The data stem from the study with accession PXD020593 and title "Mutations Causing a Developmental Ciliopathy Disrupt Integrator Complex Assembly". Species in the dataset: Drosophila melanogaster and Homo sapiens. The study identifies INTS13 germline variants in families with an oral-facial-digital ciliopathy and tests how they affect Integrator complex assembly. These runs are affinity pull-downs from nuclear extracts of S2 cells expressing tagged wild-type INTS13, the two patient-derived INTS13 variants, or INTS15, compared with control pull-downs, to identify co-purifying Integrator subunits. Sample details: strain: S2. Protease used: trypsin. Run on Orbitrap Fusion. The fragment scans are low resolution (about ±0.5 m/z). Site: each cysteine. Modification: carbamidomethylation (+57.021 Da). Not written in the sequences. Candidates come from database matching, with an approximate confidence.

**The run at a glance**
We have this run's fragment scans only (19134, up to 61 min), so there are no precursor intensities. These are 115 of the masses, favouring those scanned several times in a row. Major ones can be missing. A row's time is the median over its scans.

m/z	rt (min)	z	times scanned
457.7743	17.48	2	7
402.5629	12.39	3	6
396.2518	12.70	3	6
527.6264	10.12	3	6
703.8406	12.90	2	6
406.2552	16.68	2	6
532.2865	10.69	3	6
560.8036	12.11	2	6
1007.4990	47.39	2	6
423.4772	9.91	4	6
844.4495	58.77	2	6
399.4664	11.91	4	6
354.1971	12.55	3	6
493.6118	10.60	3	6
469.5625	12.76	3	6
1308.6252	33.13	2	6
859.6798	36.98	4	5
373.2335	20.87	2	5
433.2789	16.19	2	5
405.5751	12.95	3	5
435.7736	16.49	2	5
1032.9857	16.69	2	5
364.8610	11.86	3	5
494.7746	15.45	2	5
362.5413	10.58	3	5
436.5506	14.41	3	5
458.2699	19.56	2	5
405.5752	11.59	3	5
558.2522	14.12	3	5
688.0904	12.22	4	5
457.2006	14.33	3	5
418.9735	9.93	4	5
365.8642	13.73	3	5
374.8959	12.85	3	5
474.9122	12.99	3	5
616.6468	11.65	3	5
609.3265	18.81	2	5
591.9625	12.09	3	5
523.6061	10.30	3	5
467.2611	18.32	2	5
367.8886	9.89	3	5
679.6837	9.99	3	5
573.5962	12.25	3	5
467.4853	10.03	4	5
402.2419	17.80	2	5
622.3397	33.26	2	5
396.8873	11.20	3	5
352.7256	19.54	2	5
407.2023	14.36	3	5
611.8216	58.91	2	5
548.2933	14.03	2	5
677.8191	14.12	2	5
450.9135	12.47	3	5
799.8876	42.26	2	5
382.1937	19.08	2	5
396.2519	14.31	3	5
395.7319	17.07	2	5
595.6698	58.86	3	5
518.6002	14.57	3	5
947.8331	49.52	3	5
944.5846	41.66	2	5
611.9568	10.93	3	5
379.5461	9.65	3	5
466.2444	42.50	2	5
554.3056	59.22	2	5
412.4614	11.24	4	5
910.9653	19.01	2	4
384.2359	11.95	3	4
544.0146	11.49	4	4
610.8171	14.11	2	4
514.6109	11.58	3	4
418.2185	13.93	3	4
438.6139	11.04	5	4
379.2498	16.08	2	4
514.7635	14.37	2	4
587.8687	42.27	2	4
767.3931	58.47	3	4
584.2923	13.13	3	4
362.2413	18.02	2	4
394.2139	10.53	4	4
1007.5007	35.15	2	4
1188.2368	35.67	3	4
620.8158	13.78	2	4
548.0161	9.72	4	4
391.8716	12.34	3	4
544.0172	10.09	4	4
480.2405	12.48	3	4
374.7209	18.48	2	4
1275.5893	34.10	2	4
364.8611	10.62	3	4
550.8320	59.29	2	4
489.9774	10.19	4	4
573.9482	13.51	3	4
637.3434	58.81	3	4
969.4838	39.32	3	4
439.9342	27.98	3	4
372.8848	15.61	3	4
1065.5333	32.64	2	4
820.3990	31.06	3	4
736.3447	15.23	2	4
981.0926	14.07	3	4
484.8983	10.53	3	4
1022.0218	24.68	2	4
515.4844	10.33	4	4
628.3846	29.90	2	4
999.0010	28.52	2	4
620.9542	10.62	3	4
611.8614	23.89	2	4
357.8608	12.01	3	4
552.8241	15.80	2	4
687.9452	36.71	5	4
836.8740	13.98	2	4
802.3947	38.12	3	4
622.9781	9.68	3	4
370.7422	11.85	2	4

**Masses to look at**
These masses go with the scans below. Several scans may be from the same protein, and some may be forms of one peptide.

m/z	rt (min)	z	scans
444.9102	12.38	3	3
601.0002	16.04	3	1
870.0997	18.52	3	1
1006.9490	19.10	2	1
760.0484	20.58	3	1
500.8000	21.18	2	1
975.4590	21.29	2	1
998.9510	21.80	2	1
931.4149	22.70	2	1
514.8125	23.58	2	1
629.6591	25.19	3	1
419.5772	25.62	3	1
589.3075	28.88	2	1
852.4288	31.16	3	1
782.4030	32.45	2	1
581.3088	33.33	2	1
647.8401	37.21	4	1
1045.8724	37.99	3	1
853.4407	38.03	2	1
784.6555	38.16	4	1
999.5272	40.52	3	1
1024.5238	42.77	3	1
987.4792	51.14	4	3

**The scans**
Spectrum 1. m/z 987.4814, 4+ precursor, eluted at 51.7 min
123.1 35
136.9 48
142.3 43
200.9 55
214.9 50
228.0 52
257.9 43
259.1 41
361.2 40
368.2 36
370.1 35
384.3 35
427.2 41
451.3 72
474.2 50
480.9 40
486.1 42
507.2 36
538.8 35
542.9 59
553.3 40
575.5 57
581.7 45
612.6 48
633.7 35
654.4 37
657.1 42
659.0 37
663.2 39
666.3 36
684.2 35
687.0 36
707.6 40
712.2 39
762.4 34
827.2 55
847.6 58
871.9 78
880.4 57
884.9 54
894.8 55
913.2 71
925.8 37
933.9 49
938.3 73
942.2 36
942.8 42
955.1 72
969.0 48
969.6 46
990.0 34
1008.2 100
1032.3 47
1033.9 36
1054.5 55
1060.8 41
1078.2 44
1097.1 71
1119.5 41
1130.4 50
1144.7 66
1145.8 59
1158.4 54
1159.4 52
Marked peaks: none made
Top candidate: unknown

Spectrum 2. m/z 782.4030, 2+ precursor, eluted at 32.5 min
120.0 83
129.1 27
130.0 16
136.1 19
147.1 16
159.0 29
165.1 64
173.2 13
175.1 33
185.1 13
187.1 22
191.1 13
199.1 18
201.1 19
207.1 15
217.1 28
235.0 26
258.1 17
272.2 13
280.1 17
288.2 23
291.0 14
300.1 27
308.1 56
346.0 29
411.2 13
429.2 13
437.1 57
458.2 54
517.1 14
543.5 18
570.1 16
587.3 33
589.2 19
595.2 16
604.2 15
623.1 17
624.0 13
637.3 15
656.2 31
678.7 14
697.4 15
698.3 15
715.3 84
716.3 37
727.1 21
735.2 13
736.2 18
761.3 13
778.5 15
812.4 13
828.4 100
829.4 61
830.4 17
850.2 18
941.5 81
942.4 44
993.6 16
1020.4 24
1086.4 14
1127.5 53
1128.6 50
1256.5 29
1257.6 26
Marked peaks: 175.1 = y1 +R | 288.2 = y2 +L | 458.2 = y4 +GL | 587.3 = y5 +E | 715.3 = y6 +Q | 828.4 = y7 +L | 941.5 = y8 +L | 1127.5 = y9 +W | 1256.5 = y10 +E | 308.1 = b2 +FC | 437.1 = b3 +E | 623.1 = b4 +W | 736.2 = b5 +L | 697.4 = y6-H2O | 280.1 = a2 | 595.2 = a4 | 159.0 = W immonium | 716.3 = y6 13C | 829.4 = y7 13C | 942.4 = y8 13C | 1257.6 = y10 13C
Top candidate: FCEWLLQEGLLR
Certainty: 99%
From: Relative of woc, isoform C (row, A0A0B4KER0)

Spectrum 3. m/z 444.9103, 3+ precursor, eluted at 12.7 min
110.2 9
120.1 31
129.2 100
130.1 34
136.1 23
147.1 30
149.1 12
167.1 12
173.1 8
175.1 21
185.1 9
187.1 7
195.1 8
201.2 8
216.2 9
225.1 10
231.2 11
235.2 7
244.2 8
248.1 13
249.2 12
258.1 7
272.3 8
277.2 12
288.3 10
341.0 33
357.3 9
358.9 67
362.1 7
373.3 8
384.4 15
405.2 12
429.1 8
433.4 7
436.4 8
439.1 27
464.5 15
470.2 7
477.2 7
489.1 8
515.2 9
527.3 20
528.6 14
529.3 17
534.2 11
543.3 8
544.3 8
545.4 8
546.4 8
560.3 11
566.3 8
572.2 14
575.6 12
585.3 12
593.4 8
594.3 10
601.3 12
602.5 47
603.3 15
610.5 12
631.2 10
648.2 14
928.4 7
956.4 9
Marked peaks: none made
Top candidate: no peptide assigned

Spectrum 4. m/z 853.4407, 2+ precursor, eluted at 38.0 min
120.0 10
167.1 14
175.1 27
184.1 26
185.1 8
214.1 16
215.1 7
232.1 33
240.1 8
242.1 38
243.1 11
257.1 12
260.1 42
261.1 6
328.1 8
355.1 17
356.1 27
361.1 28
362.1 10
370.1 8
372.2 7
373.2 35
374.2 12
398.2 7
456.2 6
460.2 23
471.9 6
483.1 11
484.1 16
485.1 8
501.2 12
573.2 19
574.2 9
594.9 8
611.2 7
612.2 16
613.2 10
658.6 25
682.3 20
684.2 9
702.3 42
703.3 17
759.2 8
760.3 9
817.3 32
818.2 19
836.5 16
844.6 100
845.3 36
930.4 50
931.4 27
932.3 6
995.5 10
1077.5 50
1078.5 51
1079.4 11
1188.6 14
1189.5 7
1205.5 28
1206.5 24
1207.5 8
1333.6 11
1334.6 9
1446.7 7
Marked peaks: 175.1 = y1 +R | 361.1 = y2 +W | 460.2 = y3 +V | 573.2 = y4 +L | 702.3 = y5 +E | 817.3 = y6 +D | 930.4 = y7 +L | 1077.5 = y8 +F | 1205.5 = y9 +Q | 1333.6 = y10 +Q | 1446.7 = y11 +I | 260.1 = b2 +QM | 373.2 = b3 +I | 501.2 = b4 +Q | 1188.6 = y9-NH3 | 242.1 = b2-H2O | 355.1 = b3-H2O | 356.1 = b3-NH3 | 483.1 = b4-H2O | 484.1 = b4-NH3 | 611.2 = b5-H2O | 612.2 = b5-NH3 | 759.2 = b6-NH3 | 232.1 = a2 | 844.6 = precursor-H2O(2+) | 845.3 = precursor-NH3(2+) | 120.0 = F immonium | 362.1 = y2 13C | 374.2 = b3 13C | 574.2 = y4 13C | 703.3 = y5 13C | 818.2 = y6 13C | 931.4 = y7 13C | 1189.5 = y9-NH3 13C | 1206.5 = y9 13C | 1334.6 = y10 13C
Top candidate: QMIQQFLDELVWR
Certainty: 99%
From: Relative of woc, isoform C (row, A0A0B4KER0)

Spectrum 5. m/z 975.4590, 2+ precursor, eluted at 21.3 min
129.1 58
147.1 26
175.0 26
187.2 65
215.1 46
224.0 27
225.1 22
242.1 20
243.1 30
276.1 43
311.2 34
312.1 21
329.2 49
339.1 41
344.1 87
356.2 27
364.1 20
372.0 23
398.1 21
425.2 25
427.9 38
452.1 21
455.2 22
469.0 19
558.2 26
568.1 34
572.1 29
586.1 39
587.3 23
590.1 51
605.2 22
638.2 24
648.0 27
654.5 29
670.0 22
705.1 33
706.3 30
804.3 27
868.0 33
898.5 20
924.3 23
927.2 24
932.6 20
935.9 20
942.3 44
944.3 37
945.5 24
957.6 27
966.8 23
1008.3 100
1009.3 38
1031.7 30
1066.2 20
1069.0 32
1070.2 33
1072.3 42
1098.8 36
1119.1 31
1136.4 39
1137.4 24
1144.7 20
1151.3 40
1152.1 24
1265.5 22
Marked peaks: 175.0 = y1 +R | 276.1 = y2 +T | 590.1 = y5 +GQE | 705.1 = y6 +D | 804.3 = y7 +V | 1008.3 = y9 +GM[Oxidation] | 1136.4 = y10 +Q | 1265.5 = y11 +E | 215.1 = b2 +TL | 344.1 = b3 +E | 586.1 = b5 +IE | 942.3 = b8 +VEQ | 572.1 = y5-H2O | 924.3 = b8-H2O | 558.2 = a5 | 1009.3 = y9 13C | 1137.4 = y10 13C
Top candidate: TLEIEVEQGM[Oxidation]VDGQETR
Certainty: 99%
From: DnaJ homolog shv (shv, Q9VPQ2)

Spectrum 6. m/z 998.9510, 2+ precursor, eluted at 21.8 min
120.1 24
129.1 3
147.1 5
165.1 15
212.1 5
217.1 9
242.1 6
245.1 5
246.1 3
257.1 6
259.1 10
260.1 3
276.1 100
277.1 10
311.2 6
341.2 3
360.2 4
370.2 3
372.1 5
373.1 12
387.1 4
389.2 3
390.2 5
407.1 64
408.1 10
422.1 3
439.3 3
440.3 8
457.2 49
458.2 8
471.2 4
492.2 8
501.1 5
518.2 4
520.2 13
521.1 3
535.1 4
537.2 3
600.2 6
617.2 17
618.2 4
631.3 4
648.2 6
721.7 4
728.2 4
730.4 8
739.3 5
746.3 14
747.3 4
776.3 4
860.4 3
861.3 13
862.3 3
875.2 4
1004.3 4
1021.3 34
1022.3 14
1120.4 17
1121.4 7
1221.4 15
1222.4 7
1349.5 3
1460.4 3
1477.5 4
Marked peaks: 147.1 = y1 +K | 246.1 = y2 +V | 360.2 = y3 +N | 457.2 = y4 +P | 617.2 = y5 +C | 746.3 = y6 +E | 861.3 = y7 +D | 1021.3 = y8 +C | 1120.4 = y9 +V | 1221.4 = y10 +T | 1349.5 = y11 +Q | 1477.5 = y12 +Q | 739.3 = y12(2+) | 276.1 = b2 +FQ | 407.1 = b3 +M | 520.2 = b4 +I | 648.2 = b5 +Q | 776.3 = b6 +Q | 129.1 = y1-H2O | 439.3 = y4-H2O | 440.3 = y4-NH3 | 600.2 = y5-NH3 | 728.2 = y6-H2O | 1004.3 = y8-NH3 | 259.1 = b2-NH3 | 389.2 = b3-H2O | 390.2 = b3-NH3 | 631.3 = b5-NH3 | 860.4 = b7-NH3 | 492.2 = a4 | 408.1 = b3 13C | 458.2 = y4 13C | 521.1 = b4 13C | 618.2 = y5 13C | 747.3 = y6 13C | 862.3 = y7 13C | 1022.3 = y8 13C | 1121.4 = y9 13C | 1222.4 = y10 13C
Top candidate: FQMIQQTVCDECPNVK
Certainty: 99%
From: DnaJ homolog shv (shv, Q9VPQ2)

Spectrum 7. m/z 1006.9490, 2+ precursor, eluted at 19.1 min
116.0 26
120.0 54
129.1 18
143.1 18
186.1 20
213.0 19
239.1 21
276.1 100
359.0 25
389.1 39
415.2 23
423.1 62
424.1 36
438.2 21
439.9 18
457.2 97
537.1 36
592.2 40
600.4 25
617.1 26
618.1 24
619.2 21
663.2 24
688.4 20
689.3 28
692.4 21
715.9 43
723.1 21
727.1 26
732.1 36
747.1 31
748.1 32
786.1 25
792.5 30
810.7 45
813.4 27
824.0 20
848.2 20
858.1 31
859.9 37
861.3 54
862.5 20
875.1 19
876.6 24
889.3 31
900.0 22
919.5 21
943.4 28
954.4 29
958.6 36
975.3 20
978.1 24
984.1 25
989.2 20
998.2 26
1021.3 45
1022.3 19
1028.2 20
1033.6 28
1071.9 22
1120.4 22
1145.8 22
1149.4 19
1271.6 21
Compared with scan 6, this peptide measures about 16.00 Da heavier. Shared peaks include scan 6's b2, y4, y5, y7, y8 and y9. Shifted by that mass: that scan's b3 to 423.1, b6 to 792.5.
Marked peaks: 457.2 = y4 | 617.1 = y5 +C | 861.3 = y7 +DE | 1021.3 = y8 +C | 1120.4 = y9 +V | 276.1 = b2 +FQ | 423.1 = b3 +M[Oxidation] | 792.5 = b6 +IQQ | 129.1 = y1-H2O | 862.5 = y7 13C | 1022.3 = y8 13C
Top candidate: FQM[Oxidation]IQQTVCDECPNVK
Certainty: 99%
From: DnaJ homolog shv (shv, Q9VPQ2)

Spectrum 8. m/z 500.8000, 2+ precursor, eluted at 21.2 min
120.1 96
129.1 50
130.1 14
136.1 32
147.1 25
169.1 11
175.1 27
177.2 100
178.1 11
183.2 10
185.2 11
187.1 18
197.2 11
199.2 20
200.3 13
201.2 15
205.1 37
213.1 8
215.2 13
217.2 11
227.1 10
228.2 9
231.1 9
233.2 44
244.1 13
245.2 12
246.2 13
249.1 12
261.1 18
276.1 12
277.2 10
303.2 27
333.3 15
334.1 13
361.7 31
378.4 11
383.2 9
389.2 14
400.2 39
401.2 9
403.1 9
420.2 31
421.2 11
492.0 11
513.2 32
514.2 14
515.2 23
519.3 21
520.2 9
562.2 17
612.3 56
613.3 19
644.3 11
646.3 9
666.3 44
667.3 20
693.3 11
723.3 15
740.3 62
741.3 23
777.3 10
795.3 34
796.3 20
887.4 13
Marked peaks: 175.1 = y1 +R | 303.2 = y2 +Q | 400.2 = y3 +P | 513.2 = y4 +L | 612.3 = y5 +V | 740.3 = y6 +Q | 887.4 = y7 +F | 261.1 = b2 +IF | 389.2 = b3 +Q | 383.2 = y3-NH3 | 233.2 = a2 | 492.0 = precursor-H2O(2+) | 120.1 = F immonium | 401.2 = y3 13C | 514.2 = y4 13C | 613.3 = y5 13C | 741.3 = y6 13C
Top candidate: IFQVLPQR
Certainty: 99%
From: CXXC-type zinc finger protein 1 (Cfp1, Q9W352)

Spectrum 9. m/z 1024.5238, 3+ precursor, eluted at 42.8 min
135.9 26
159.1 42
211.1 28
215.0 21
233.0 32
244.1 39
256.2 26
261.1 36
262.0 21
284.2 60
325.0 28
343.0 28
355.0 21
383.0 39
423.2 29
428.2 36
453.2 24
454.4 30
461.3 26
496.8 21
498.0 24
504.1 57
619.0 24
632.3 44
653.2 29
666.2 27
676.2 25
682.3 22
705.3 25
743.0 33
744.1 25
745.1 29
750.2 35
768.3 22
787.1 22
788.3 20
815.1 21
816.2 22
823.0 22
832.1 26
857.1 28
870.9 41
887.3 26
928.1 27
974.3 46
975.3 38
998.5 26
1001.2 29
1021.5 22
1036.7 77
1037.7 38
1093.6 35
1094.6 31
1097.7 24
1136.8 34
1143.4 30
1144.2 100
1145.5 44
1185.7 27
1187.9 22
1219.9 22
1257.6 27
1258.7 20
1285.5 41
Marked peaks: 423.2 = y3 +YLK | 750.2 = y6 +VID | 887.3 = y7 +H | 974.3 = y8 +S | 1144.2 = y10 +GI | 1257.6 = y11 +L | 1036.7 = y18(2+) | 1093.6 = y19(2+) +N | 1143.4 = y20(2+) +V | 261.1 = b2 +ME | 504.1 = b4 +EN | 787.1 = b6 +PW | 233.0 = a2 | 135.9 = Y immonium | 159.1 = W immonium | 1258.7 = y11 13C
Top candidate: MEENPWVNPIAEQYLLGISHVIDYLK
Certainty: 90%
From: Ras suppressor protein 1 (ics, Q9V428)

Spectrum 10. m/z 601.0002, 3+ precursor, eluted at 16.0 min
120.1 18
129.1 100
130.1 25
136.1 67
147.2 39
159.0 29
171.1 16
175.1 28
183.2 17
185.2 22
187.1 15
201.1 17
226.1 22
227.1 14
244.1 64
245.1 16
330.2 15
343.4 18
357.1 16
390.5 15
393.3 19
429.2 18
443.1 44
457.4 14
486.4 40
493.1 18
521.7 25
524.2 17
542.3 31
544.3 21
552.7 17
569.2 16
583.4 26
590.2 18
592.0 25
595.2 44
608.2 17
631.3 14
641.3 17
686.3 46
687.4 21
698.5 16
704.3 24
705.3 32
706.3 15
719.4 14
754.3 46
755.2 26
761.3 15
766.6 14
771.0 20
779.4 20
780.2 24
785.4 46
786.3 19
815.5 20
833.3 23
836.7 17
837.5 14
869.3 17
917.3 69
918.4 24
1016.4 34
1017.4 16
Marked peaks: 147.2 = y1 +K | 244.1 = y2 +P | 357.1 = y3 +I | 686.3 = y6 +SNK | 785.4 = y7 +V | 393.3 = y7(2+) | 443.1 = y8(2+) +V | 524.2 = y9(2+) +Y | 226.1 = b2 +KP | 754.3 = b7 | 917.3 = b8 +Y | 1016.4 = b9 +V | 129.1 = y1-H2O | 779.4 = b14(2+) or y14-H2O(2+) | 595.2 = precursor-H2O(3+) | 136.1 = Y immonium | 687.4 = y6 13C | 755.2 = b7 13C | 786.3 = y7 13C | 918.4 = b8 13C | 1017.4 = b9 13C
Top candidate: KPINDADYVVSNKIPK
Certainty: 99%
From: Relative of woc, isoform C (row, A0A0B4KER0)

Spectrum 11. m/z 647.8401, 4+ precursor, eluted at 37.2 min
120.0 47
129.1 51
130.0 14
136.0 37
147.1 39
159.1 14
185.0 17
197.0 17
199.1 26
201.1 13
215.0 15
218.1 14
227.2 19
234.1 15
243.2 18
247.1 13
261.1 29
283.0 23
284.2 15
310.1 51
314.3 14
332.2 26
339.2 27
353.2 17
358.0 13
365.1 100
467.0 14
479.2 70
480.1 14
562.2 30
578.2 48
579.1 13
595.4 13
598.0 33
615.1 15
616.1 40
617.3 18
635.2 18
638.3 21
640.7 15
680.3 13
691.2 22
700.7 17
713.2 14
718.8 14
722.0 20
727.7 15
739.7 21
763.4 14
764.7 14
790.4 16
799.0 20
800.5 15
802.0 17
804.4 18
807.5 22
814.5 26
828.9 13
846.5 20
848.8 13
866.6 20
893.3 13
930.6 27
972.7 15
Marked peaks: 147.1 = y1 +K | 261.1 = y2 +N | 332.2 = y3 +A | 479.2 = y4 +F | 578.2 = y5 +V | 691.2 = y6 +L | 804.4 = y7 +L | 680.3 = y12(2+) | 802.0 = y14(2+) +DE | 866.6 = y15(2+) +E | 930.6 = y16(2+) +Q | 616.1 = b5 | 365.1 = b6(2+) +L | 129.1 = y1-H2O | 353.2 = b3-H2O | 215.0 = a2 | 120.0 = F immonium | 480.1 = y4 13C | 579.1 = y5 13C | 617.3 = b5 13C
Top candidate: ELQNMLQEDELRDAVLLVFANK
Certainty: 99%
From: ADP ribosylation factor 4 (Arf4, P40945)

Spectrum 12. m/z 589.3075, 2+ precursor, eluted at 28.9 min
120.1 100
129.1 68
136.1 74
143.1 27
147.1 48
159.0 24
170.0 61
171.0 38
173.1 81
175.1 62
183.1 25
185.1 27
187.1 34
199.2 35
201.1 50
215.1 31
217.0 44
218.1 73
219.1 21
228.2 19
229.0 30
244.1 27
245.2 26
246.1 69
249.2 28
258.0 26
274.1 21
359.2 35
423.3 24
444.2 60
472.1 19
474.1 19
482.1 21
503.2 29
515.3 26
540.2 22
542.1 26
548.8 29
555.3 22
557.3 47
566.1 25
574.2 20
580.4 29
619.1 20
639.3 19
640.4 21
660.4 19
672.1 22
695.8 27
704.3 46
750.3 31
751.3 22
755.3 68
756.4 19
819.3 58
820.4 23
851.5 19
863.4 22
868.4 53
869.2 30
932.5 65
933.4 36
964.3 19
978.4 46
Marked peaks: 175.1 = y1 +R | 274.1 = y2 +V | 444.2 = y4 +GL | 557.3 = y5 +L | 704.3 = y6 +M[Oxidation] | 819.3 = y7 +D | 932.5 = y8 +L | 246.1 = b2 +NM | 359.2 = b3 +L | 474.1 = b4 +D | 229.0 = b2-NH3 | 218.1 = a2 | 580.4 = precursor-H2O(2+) | 820.4 = y7 13C | 933.4 = y8 13C
Top candidate: NMLDM[Oxidation]LGLVR
Certainty: 99%
From: Relative of woc, isoform C (row, A0A0B4KER0)

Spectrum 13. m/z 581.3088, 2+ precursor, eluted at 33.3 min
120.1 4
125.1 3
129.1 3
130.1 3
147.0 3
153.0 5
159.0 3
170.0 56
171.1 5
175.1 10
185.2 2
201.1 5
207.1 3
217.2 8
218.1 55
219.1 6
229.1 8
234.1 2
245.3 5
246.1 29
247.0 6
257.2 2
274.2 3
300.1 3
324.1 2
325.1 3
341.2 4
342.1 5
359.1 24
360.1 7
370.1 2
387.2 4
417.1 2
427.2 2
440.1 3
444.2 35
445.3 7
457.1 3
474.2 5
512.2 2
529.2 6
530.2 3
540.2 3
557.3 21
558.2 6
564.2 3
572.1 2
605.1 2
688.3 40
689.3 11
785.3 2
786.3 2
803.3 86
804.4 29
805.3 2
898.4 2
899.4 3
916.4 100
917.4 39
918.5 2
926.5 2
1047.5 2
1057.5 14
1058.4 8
Relative to scan 12, the neutral mass is about 16.00 Da lighter. Recurring here: that scan's b2, b3, b4, y1, y2, y4 and y5. Moved by the same mass: that scan's y6 to 688.3, y7 to 803.3, y8 to 916.4.
Marked peaks: 175.1 = y1 +R | 274.2 = y2 +V | 387.2 = y3 +L | 444.2 = y4 +G | 557.3 = y5 +L | 688.3 = y6 +M | 803.3 = y7 +D | 916.4 = y8 +L | 1047.5 = y9 +M | 246.1 = b2 +NM | 359.1 = b3 +L | 474.2 = b4 +D | 605.1 = b5 +M | 257.2 = y2-NH3 | 370.1 = y3-NH3 | 427.2 = y4-NH3 | 785.3 = y7-H2O | 898.4 = y8-H2O | 899.4 = y8-NH3 | 229.1 = b2-NH3 | 341.2 = b3-H2O | 342.1 = b3-NH3 | 457.1 = b4-NH3 | 218.1 = a2 | 360.1 = b3 13C | 445.3 = y4 13C | 558.2 = y5 13C | 689.3 = y6 13C | 804.4 = y7 13C | 917.4 = y8 13C
Top candidate: NMLDMLGLVR
Certainty: 99%
From: Relative of woc, isoform C (row, A0A0B4KER0)

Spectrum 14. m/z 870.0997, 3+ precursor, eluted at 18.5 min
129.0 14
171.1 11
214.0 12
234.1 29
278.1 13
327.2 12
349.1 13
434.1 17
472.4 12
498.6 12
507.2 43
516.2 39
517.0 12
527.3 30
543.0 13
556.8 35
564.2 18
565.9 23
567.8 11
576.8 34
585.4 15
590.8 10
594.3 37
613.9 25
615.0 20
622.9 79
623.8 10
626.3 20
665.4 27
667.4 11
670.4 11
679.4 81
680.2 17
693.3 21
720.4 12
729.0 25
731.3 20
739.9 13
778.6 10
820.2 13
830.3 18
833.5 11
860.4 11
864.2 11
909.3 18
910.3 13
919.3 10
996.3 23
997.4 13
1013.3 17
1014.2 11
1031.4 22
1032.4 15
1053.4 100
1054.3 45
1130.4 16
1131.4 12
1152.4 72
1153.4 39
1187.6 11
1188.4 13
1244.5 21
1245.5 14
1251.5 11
Marked peaks: 234.1 = y2 +SK | 349.1 = y3 +D | 564.2 = y5 +SK | 693.3 = y6 +E | 909.3 = y8 +TD | 996.3 = y9 +S | 1053.4 = y10 +G | 527.3 = y10(2+) | 1152.4 = y11 +V | 576.8 = y11(2+) | 1251.5 = y12 +V | 626.3 = y12(2+) | 739.9 = y15(2+) +GGL | 278.1 = b2 +NY | 434.1 = b3 +R | 731.3 = b6 +PAE | 830.3 = b7 +V | 1031.4 = b9 +NS | 516.2 = b9(2+) | 565.9 = b10(2+) +V | 594.3 = b11(2+) +G | 1244.5 = b12 +G | 622.9 = b12(2+) | 679.4 = b13(2+) +L | 729.0 = b14(2+) +V | 778.6 = b15(2+) +V | 129.0 = y1-H2O | 613.9 = b12-H2O(2+) | 670.4 = b13-H2O(2+) | 1130.4 = b10 or b22(2+) | 864.2 = precursor-H2O(3+) | 910.3 = y8 13C | 997.4 = y9 13C | 1032.4 = b9 13C | 1054.3 = y10 13C | 1153.4 = y11 13C | 1245.5 = b12 13C
Top candidate: NYRPAEVNSVGGLVVGSTDESKDSK
Certainty: 99%
From: Relative of woc, isoform C (row, A0A0B4KER0)

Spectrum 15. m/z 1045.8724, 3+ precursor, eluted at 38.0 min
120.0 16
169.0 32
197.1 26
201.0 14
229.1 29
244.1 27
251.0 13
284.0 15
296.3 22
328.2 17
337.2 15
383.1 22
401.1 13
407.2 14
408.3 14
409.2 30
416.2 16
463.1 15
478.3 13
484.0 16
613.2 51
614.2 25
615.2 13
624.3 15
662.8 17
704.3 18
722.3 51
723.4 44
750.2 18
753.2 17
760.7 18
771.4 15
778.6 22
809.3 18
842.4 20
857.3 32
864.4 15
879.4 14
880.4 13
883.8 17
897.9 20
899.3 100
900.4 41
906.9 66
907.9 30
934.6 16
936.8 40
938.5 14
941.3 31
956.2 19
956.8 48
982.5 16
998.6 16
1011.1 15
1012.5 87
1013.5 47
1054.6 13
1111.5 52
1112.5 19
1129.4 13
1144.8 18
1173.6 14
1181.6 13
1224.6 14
Marked peaks: 416.2 = y4 | 624.3 = y6 +AH | 771.4 = y7 +F | 842.4 = y8 +A | 899.3 = y9 +G | 1012.5 = y10 +I | 1111.5 = y11 +V | 1224.6 = y12 +I | 613.2 = y12(2+) | 760.7 = y15(2+) +PVV | 936.8 = y27(3+) | 229.1 = b2 +DL | 328.2 = b3 +V | 809.3 = b15(2+) | 857.3 = b16(2+) +P | 906.9 = b17(2+) +V | 956.8 = b18(2+) +V | 407.2 = b4-H2O | 897.9 = b17-H2O(2+) | 201.0 = a2 | 120.0 = F immonium | 900.4 = y9 13C | 1013.5 = y10 13C | 1112.5 = y11 13C
Top candidate: DLVPHGDETSASYDEPVVIVIGAFAHGVLK
Certainty: 90%
From: Ribosomal RNA small subunit methyltransferase NEP1 (CG3527, Q9W4J5)

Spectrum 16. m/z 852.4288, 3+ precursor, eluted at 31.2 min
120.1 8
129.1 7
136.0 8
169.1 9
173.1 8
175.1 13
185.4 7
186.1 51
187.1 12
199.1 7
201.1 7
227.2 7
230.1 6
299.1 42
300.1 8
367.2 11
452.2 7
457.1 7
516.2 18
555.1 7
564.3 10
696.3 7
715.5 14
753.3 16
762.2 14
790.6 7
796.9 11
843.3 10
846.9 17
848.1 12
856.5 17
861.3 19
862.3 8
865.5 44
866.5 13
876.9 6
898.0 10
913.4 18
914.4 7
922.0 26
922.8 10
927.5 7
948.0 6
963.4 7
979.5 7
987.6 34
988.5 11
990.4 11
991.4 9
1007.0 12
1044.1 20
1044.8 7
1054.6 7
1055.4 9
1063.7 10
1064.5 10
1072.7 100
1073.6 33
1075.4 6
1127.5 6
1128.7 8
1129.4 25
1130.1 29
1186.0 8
Marked peaks: 175.1 = y1 +R | 516.2 = y4 +ELV | 762.2 = y6 +MD | 861.3 = y7 +V | 990.4 = y8 +E | 1127.5 = y9 +H | 796.9 = y13(2+) | 865.5 = y14(2+) +H | 922.0 = y15(2+) +L | 987.6 = y16(2+) +M | 1044.1 = y17(2+) +L | 1072.7 = y18(2+) +G | 1129.4 = y19(2+) +L | 1186.0 = y20(2+) +L | 186.1 = b2 +AN | 299.1 = b3 +L | 963.4 = b9 | 843.3 = y7-H2O | 856.5 = y14-H2O(2+) | 1063.7 = y18-H2O(2+) | 169.1 = b2-NH3 | 452.2 = b5-NH3 | 564.3 = b6-H2O or y9(2+) | 753.3 = y12(2+) or y19(3+) | 136.0 = Y immonium | 862.3 = y7 13C | 991.4 = y8 13C
Top candidate: ANLLGLMLHSTYNHEVMDELVR
Certainty: 99%
From: CXXC-type zinc finger protein 1 (Cfp1, Q9W352)

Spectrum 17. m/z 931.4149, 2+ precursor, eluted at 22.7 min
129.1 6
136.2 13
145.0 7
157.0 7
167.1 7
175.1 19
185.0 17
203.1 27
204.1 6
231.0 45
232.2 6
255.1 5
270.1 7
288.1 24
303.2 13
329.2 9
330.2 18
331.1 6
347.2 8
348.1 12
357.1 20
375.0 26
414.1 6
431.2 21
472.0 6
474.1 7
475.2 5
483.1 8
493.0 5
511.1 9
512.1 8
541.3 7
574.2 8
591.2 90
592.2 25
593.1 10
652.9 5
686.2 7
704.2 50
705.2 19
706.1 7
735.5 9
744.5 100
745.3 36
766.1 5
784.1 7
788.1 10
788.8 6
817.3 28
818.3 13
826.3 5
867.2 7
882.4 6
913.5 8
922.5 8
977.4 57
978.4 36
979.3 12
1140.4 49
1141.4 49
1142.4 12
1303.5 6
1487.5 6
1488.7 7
Marked peaks: 175.1 = y1 +R | 303.2 = y2 +Q | 431.2 = y3 +Q | 591.2 = y4 +C | 704.2 = y5 +I | 817.3 = y6 +L | 977.4 = y7 +C | 1140.4 = y8 +Y | 1303.5 = y9 +Y | 1487.5 = y11 +PS | 744.5 = y11(2+) | 788.1 = y12(2+) +S | 231.0 = b2 +TE | 288.1 = b3 +G | 375.0 = b4 +S | 472.0 = b5 +P | 157.0 = y1-H2O | 414.1 = y3-NH3 | 574.2 = y4-NH3 | 686.2 = y5-H2O | 270.1 = b3-H2O | 357.1 = b4-H2O | 541.3 = b6-H2O | 867.2 = b8-H2O | 203.1 = a2 | 347.2 = a4 | 922.5 = precursor-H2O(2+) | 592.2 = y4 13C | 705.2 = y5 13C | 818.3 = y6 13C | 978.4 = y7 13C
Top candidate: TEGSPSYYCLICQQR
Certainty: 99%
From: Relative of woc, isoform C (row, A0A0B4KER0)

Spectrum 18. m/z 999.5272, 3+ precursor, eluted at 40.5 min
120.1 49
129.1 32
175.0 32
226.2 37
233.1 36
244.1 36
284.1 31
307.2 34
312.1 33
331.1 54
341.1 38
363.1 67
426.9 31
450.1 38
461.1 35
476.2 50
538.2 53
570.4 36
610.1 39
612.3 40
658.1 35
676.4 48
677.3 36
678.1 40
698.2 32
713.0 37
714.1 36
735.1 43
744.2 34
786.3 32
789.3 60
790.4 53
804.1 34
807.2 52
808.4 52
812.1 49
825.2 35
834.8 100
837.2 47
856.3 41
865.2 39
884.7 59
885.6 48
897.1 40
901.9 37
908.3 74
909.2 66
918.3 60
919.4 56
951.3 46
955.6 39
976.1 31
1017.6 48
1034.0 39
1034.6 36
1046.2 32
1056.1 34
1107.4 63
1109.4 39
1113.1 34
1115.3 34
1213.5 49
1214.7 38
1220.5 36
Marked peaks: 175.0 = y1 +R | 363.1 = y3 +TS | 476.2 = y4 +I | 676.4 = y6 +TV | 789.3 = y7 +L | 918.3 = y8 +E | 1017.6 = y9 +V | 1213.5 = y11 +PV | 786.3 = y14(2+) +QDN | 1220.5 = y22(2+) | 856.3 = b8 | 1115.3 = b10 +VC
Top candidate: LDDTLGQIVCITPQDNPVVELTVITSR
Certainty: 99%
From: Protein 4.1 homolog (cora, Q9V8R9)

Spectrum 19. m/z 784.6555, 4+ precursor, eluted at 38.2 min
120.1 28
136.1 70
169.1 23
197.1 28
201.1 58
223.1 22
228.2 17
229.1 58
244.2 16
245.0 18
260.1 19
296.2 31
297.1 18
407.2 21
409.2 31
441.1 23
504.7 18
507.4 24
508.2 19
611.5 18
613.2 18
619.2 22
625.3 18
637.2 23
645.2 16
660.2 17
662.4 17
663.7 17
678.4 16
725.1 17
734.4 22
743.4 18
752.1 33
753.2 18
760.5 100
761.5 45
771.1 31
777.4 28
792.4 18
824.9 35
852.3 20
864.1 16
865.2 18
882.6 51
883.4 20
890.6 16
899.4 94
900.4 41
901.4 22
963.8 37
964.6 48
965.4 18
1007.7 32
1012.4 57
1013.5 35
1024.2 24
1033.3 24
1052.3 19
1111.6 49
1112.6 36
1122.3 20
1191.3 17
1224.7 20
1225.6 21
Same neutral mass as scan 15, in a different charge state and at about the same time. Shared peaks include scan 15's b2, y7, y9, y10, y11, y12 and y15(2+).
Marked peaks: 260.1 = y2 +LK | 771.1 = y7 | 899.4 = y9 +GA | 1012.4 = y10 +I | 1111.6 = y11 +V | 1224.7 = y12 +I | 662.4 = y13(2+) +V | 760.5 = y15(2+) +PV | 824.9 = y16(2+) +E | 882.6 = y17(2+) +D | 963.8 = y18(2+) +Y | 725.1 = y21(3+) +SAS | 229.1 = b2 +DL | 619.2 = b6 | 734.4 = b7 +D | 1122.3 = b11 | 407.2 = b4-H2O | 201.1 = a2 | 1007.7 = y19(2+) or y29(3+) | 120.1 = F immonium | 136.1 = Y immonium | 900.4 = y9 13C | 1013.5 = y10 13C | 1112.6 = y11 13C
Top candidate: DLVPHGDETSASYDEPVVIVIGAFAHGVLK
Certainty: 99%
From: Ribosomal RNA small subunit methyltransferase NEP1 (CG3527, Q9W4J5)

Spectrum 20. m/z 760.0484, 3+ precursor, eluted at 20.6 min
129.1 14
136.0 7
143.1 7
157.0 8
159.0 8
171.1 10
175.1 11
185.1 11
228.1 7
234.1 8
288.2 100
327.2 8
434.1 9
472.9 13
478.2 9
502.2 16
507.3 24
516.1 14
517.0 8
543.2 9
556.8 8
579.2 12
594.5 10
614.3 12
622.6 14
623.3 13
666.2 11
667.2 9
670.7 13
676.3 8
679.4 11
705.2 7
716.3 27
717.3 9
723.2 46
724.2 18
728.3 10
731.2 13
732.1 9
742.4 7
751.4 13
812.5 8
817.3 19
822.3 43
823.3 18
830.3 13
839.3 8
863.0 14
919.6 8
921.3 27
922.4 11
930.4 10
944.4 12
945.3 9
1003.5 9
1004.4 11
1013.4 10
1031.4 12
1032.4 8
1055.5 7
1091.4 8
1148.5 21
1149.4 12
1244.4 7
Against scan 14, the neutral mass is about 330.15 Da lighter. Recurring here: scan 14's b7, b9, b9(2+), b11(2+), b12, b12(2+), b13(2+) and y2. Moved by the same mass: that scan's y8 to 579.2 (y5 here), y9 to 666.2 (y6 here), y10 to 723.2 (y7 here), y11 to 822.3 (y8 here), y12 to 921.3 (y9 here).
Marked peaks: 234.1 = y2 +SK | 478.2 = y4 +DE | 579.2 = y5 +T | 666.2 = y6 +S | 723.2 = y7 +G | 822.3 = y8 +V | 921.3 = y9 +V | 1091.4 = y11 +GL | 1148.5 = y12 +G | 839.3 = y17(2+) | 434.1 = b3 +NYR | 731.2 = b6 +PAE | 830.3 = b7 +V | 944.4 = b8 +N | 472.9 = b8(2+) | 1031.4 = b9 +S | 516.1 = b9(2+) | 594.5 = b11(2+) +VG | 1244.4 = b12 +G | 622.6 = b12(2+) | 679.4 = b13(2+) +L | 705.2 = y7-H2O | 1013.4 = b9-H2O | 136.0 = Y immonium | 724.2 = y7 13C | 823.3 = y8 13C | 922.4 = y9 13C | 945.3 = b8 13C | 1032.4 = b9 13C | 1149.4 = y12 13C
Top candidate: NYRPAEVNSVGGLVVGSTDESK
Certainty: 99%
From: Relative of woc, isoform C (row, A0A0B4KER0)

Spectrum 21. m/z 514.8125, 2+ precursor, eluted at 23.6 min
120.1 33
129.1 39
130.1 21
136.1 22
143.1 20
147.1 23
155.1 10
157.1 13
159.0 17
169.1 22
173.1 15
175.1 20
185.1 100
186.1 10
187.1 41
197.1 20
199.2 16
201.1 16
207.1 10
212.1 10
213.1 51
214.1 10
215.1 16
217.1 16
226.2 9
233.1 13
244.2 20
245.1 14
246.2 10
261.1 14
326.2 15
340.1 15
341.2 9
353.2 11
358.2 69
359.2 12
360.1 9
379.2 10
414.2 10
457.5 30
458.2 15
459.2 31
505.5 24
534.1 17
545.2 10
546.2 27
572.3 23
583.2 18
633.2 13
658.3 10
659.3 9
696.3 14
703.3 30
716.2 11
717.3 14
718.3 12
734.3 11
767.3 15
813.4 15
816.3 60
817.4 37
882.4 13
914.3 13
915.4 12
Marked peaks: 147.1 = y1 +K | 261.1 = y2 +N | 358.2 = y3 +P | 459.2 = y4 +T | 572.3 = y5 +L | 703.3 = y6 +M | 816.3 = y7 +L | 458.2 = y8(2+) +V | 213.1 = b2 +LV | 326.2 = b3 +L | 882.4 = b8 | 129.1 = y1-H2O | 340.1 = y3-H2O | 185.1 = a2 | 359.2 = y3 13C | 817.4 = y7 13C
Top candidate: LVLMLTPNK
Certainty: 99%
From: Relative of woc, isoform C (row, A0A0B4KER0)

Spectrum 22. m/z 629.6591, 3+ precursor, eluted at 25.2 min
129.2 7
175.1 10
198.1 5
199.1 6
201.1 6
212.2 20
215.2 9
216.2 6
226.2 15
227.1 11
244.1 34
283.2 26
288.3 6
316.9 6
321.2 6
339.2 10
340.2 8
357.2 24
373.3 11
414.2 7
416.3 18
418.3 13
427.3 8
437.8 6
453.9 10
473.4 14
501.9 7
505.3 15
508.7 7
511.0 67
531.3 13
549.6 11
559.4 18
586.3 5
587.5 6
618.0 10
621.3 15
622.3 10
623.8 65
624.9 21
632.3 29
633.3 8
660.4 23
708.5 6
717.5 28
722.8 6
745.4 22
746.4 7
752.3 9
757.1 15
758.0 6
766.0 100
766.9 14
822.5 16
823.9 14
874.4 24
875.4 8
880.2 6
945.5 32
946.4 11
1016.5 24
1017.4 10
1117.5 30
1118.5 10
Marked peaks: 175.1 = y1 +R | 288.3 = y2 +L | 416.3 = y3 +K | 531.3 = y4 +D | 632.3 = y5 +T | 745.4 = y6 +L | 874.4 = y7 +E | 437.8 = y7(2+) | 945.5 = y8 +A | 473.4 = y8(2+) | 1016.5 = y9 +A | 508.7 = y9(2+) | 1117.5 = y10 +T | 559.4 = y10(2+) | 660.4 = y12(2+) +AM | 717.5 = y13(2+) +N | 766.0 = y14(2+) +P | 511.0 = y14(3+) | 822.5 = y15(2+) +L | 244.1 = b2 +QD | 357.2 = b3 +L | 708.5 = y13-H2O(2+) | 621.3 = b6-H2O | 752.3 = b7-H2O | 427.3 = b8-H2O(2+) | 373.3 = y6(2+) or y10(3+) | 623.8 = precursor-H2O(3+) | 633.3 = y5 13C | 746.4 = y6 13C | 875.4 = y7 13C | 946.4 = y8 13C | 1017.4 = y9 13C | 1118.5 = y10 13C
Top candidate: QDLPNAMTAAELTDKLR
Certainty: 99%
From: ADP ribosylation factor 4 (Arf4, P40945)

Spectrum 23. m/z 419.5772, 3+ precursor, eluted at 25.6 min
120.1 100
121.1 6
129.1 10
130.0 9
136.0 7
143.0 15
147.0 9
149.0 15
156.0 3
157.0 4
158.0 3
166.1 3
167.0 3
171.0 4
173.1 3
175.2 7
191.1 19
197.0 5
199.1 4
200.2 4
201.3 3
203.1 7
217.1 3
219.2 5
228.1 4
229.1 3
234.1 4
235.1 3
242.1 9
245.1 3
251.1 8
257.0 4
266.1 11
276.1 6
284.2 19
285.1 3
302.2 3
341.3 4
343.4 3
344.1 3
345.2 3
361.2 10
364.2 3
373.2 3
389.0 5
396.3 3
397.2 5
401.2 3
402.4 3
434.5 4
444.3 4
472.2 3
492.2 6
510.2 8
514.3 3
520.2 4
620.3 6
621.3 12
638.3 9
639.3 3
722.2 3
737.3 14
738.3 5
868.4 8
Marked peaks: 147.0 = y1 +K | 284.2 = y2 +H | 397.2 = y3 +L | 510.2 = y4 +L | 638.3 = y5 +Q | 737.3 = y6 +V | 868.4 = y7 +M | 276.1 = b3 +FAG | 129.1 = y1-H2O | 266.1 = y2-H2O | 191.1 = a2 | 361.2 = a4 | 120.1 = F immonium | 639.3 = y5 13C | 738.3 = y6 13C
Top candidate: FAGLMVQLLHK
Certainty: 99%
From: Ribosomal RNA small subunit methyltransferase NEP1 (CG3527, Q9W4J5)

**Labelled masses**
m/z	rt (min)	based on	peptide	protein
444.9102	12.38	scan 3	unlabelled	-
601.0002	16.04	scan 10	KPINDADYVVSNKIPK	row
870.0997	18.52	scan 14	NYRPAEVNSVGGLVVGSTDESKDSK	row
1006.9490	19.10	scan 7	FQM[Oxidation]IQQTVCDECPNVK	shv
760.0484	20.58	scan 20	NYRPAEVNSVGGLVVGSTDESK	row
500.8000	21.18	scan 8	IFQVLPQR	Cfp1
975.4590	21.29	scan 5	TLEIEVEQGM[Oxidation]VDGQETR	shv
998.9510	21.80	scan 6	FQMIQQTVCDECPNVK	shv
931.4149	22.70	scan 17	TEGSPSYYCLICQQR	row
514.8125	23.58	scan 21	LVLMLTPNK	row
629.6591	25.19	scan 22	QDLPNAMTAAELTDKLR	Arf4
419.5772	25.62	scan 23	FAGLMVQLLHK	CG3527
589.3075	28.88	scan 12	NMLDM[Oxidation]LGLVR	row
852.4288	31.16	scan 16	ANLLGLMLHSTYNHEVMDELVR	Cfp1
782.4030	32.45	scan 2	FCEWLLQEGLLR	row
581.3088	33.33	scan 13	NMLDMLGLVR	row
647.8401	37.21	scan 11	ELQNMLQEDELRDAVLLVFANK	Arf4
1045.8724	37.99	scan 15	DLVPHGDETSASYDEPVVIVIGAFAHGVLK	CG3527
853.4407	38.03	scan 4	QMIQQFLDELVWR	row
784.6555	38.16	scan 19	DLVPHGDETSASYDEPVVIVIGAFAHGVLK	CG3527
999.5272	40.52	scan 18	LDDTLGQIVCITPQDNPVVELTVITSR	cora
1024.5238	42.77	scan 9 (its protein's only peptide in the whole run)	MEENPWVNPIAEQYLLGISHVIDYLK	ics (rests on one peptide)
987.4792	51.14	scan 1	unlabelled	-

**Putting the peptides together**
- Scans 2, 4, 10, 12, 13, 14, 17, 20 and 21: 8 peptides of Relative of woc, isoform C (row, A0A0B4KER0). These scans cover residues 191-215, 259-279, 523-535, 601-616, 804-818 and 1081-1090 of its 1301 residues.
- Scans 5, 6 and 7: 2 peptides of DnaJ homolog shv (shv, Q9VPQ2). These scans cover residues 184-199 and 206-222 of its 354 residues.
- Scans 8 and 16: 2 peptides of CXXC-type zinc finger protein 1 (Cfp1, Q9W352). These scans cover residues 302-309 and 526-547 of its 663 residues.
- Scans 11 and 22: 2 peptides of ADP ribosylation factor 4 (Arf4, P40945). These scans cover residues 106-144 of its 180 residues.
- Scans 15, 19 and 23: 2 peptides of Ribosomal RNA small subunit methyltransferase NEP1 (CG3527, Q9W4J5). These scans cover residues 133-143 and 188-217 of its 252 residues.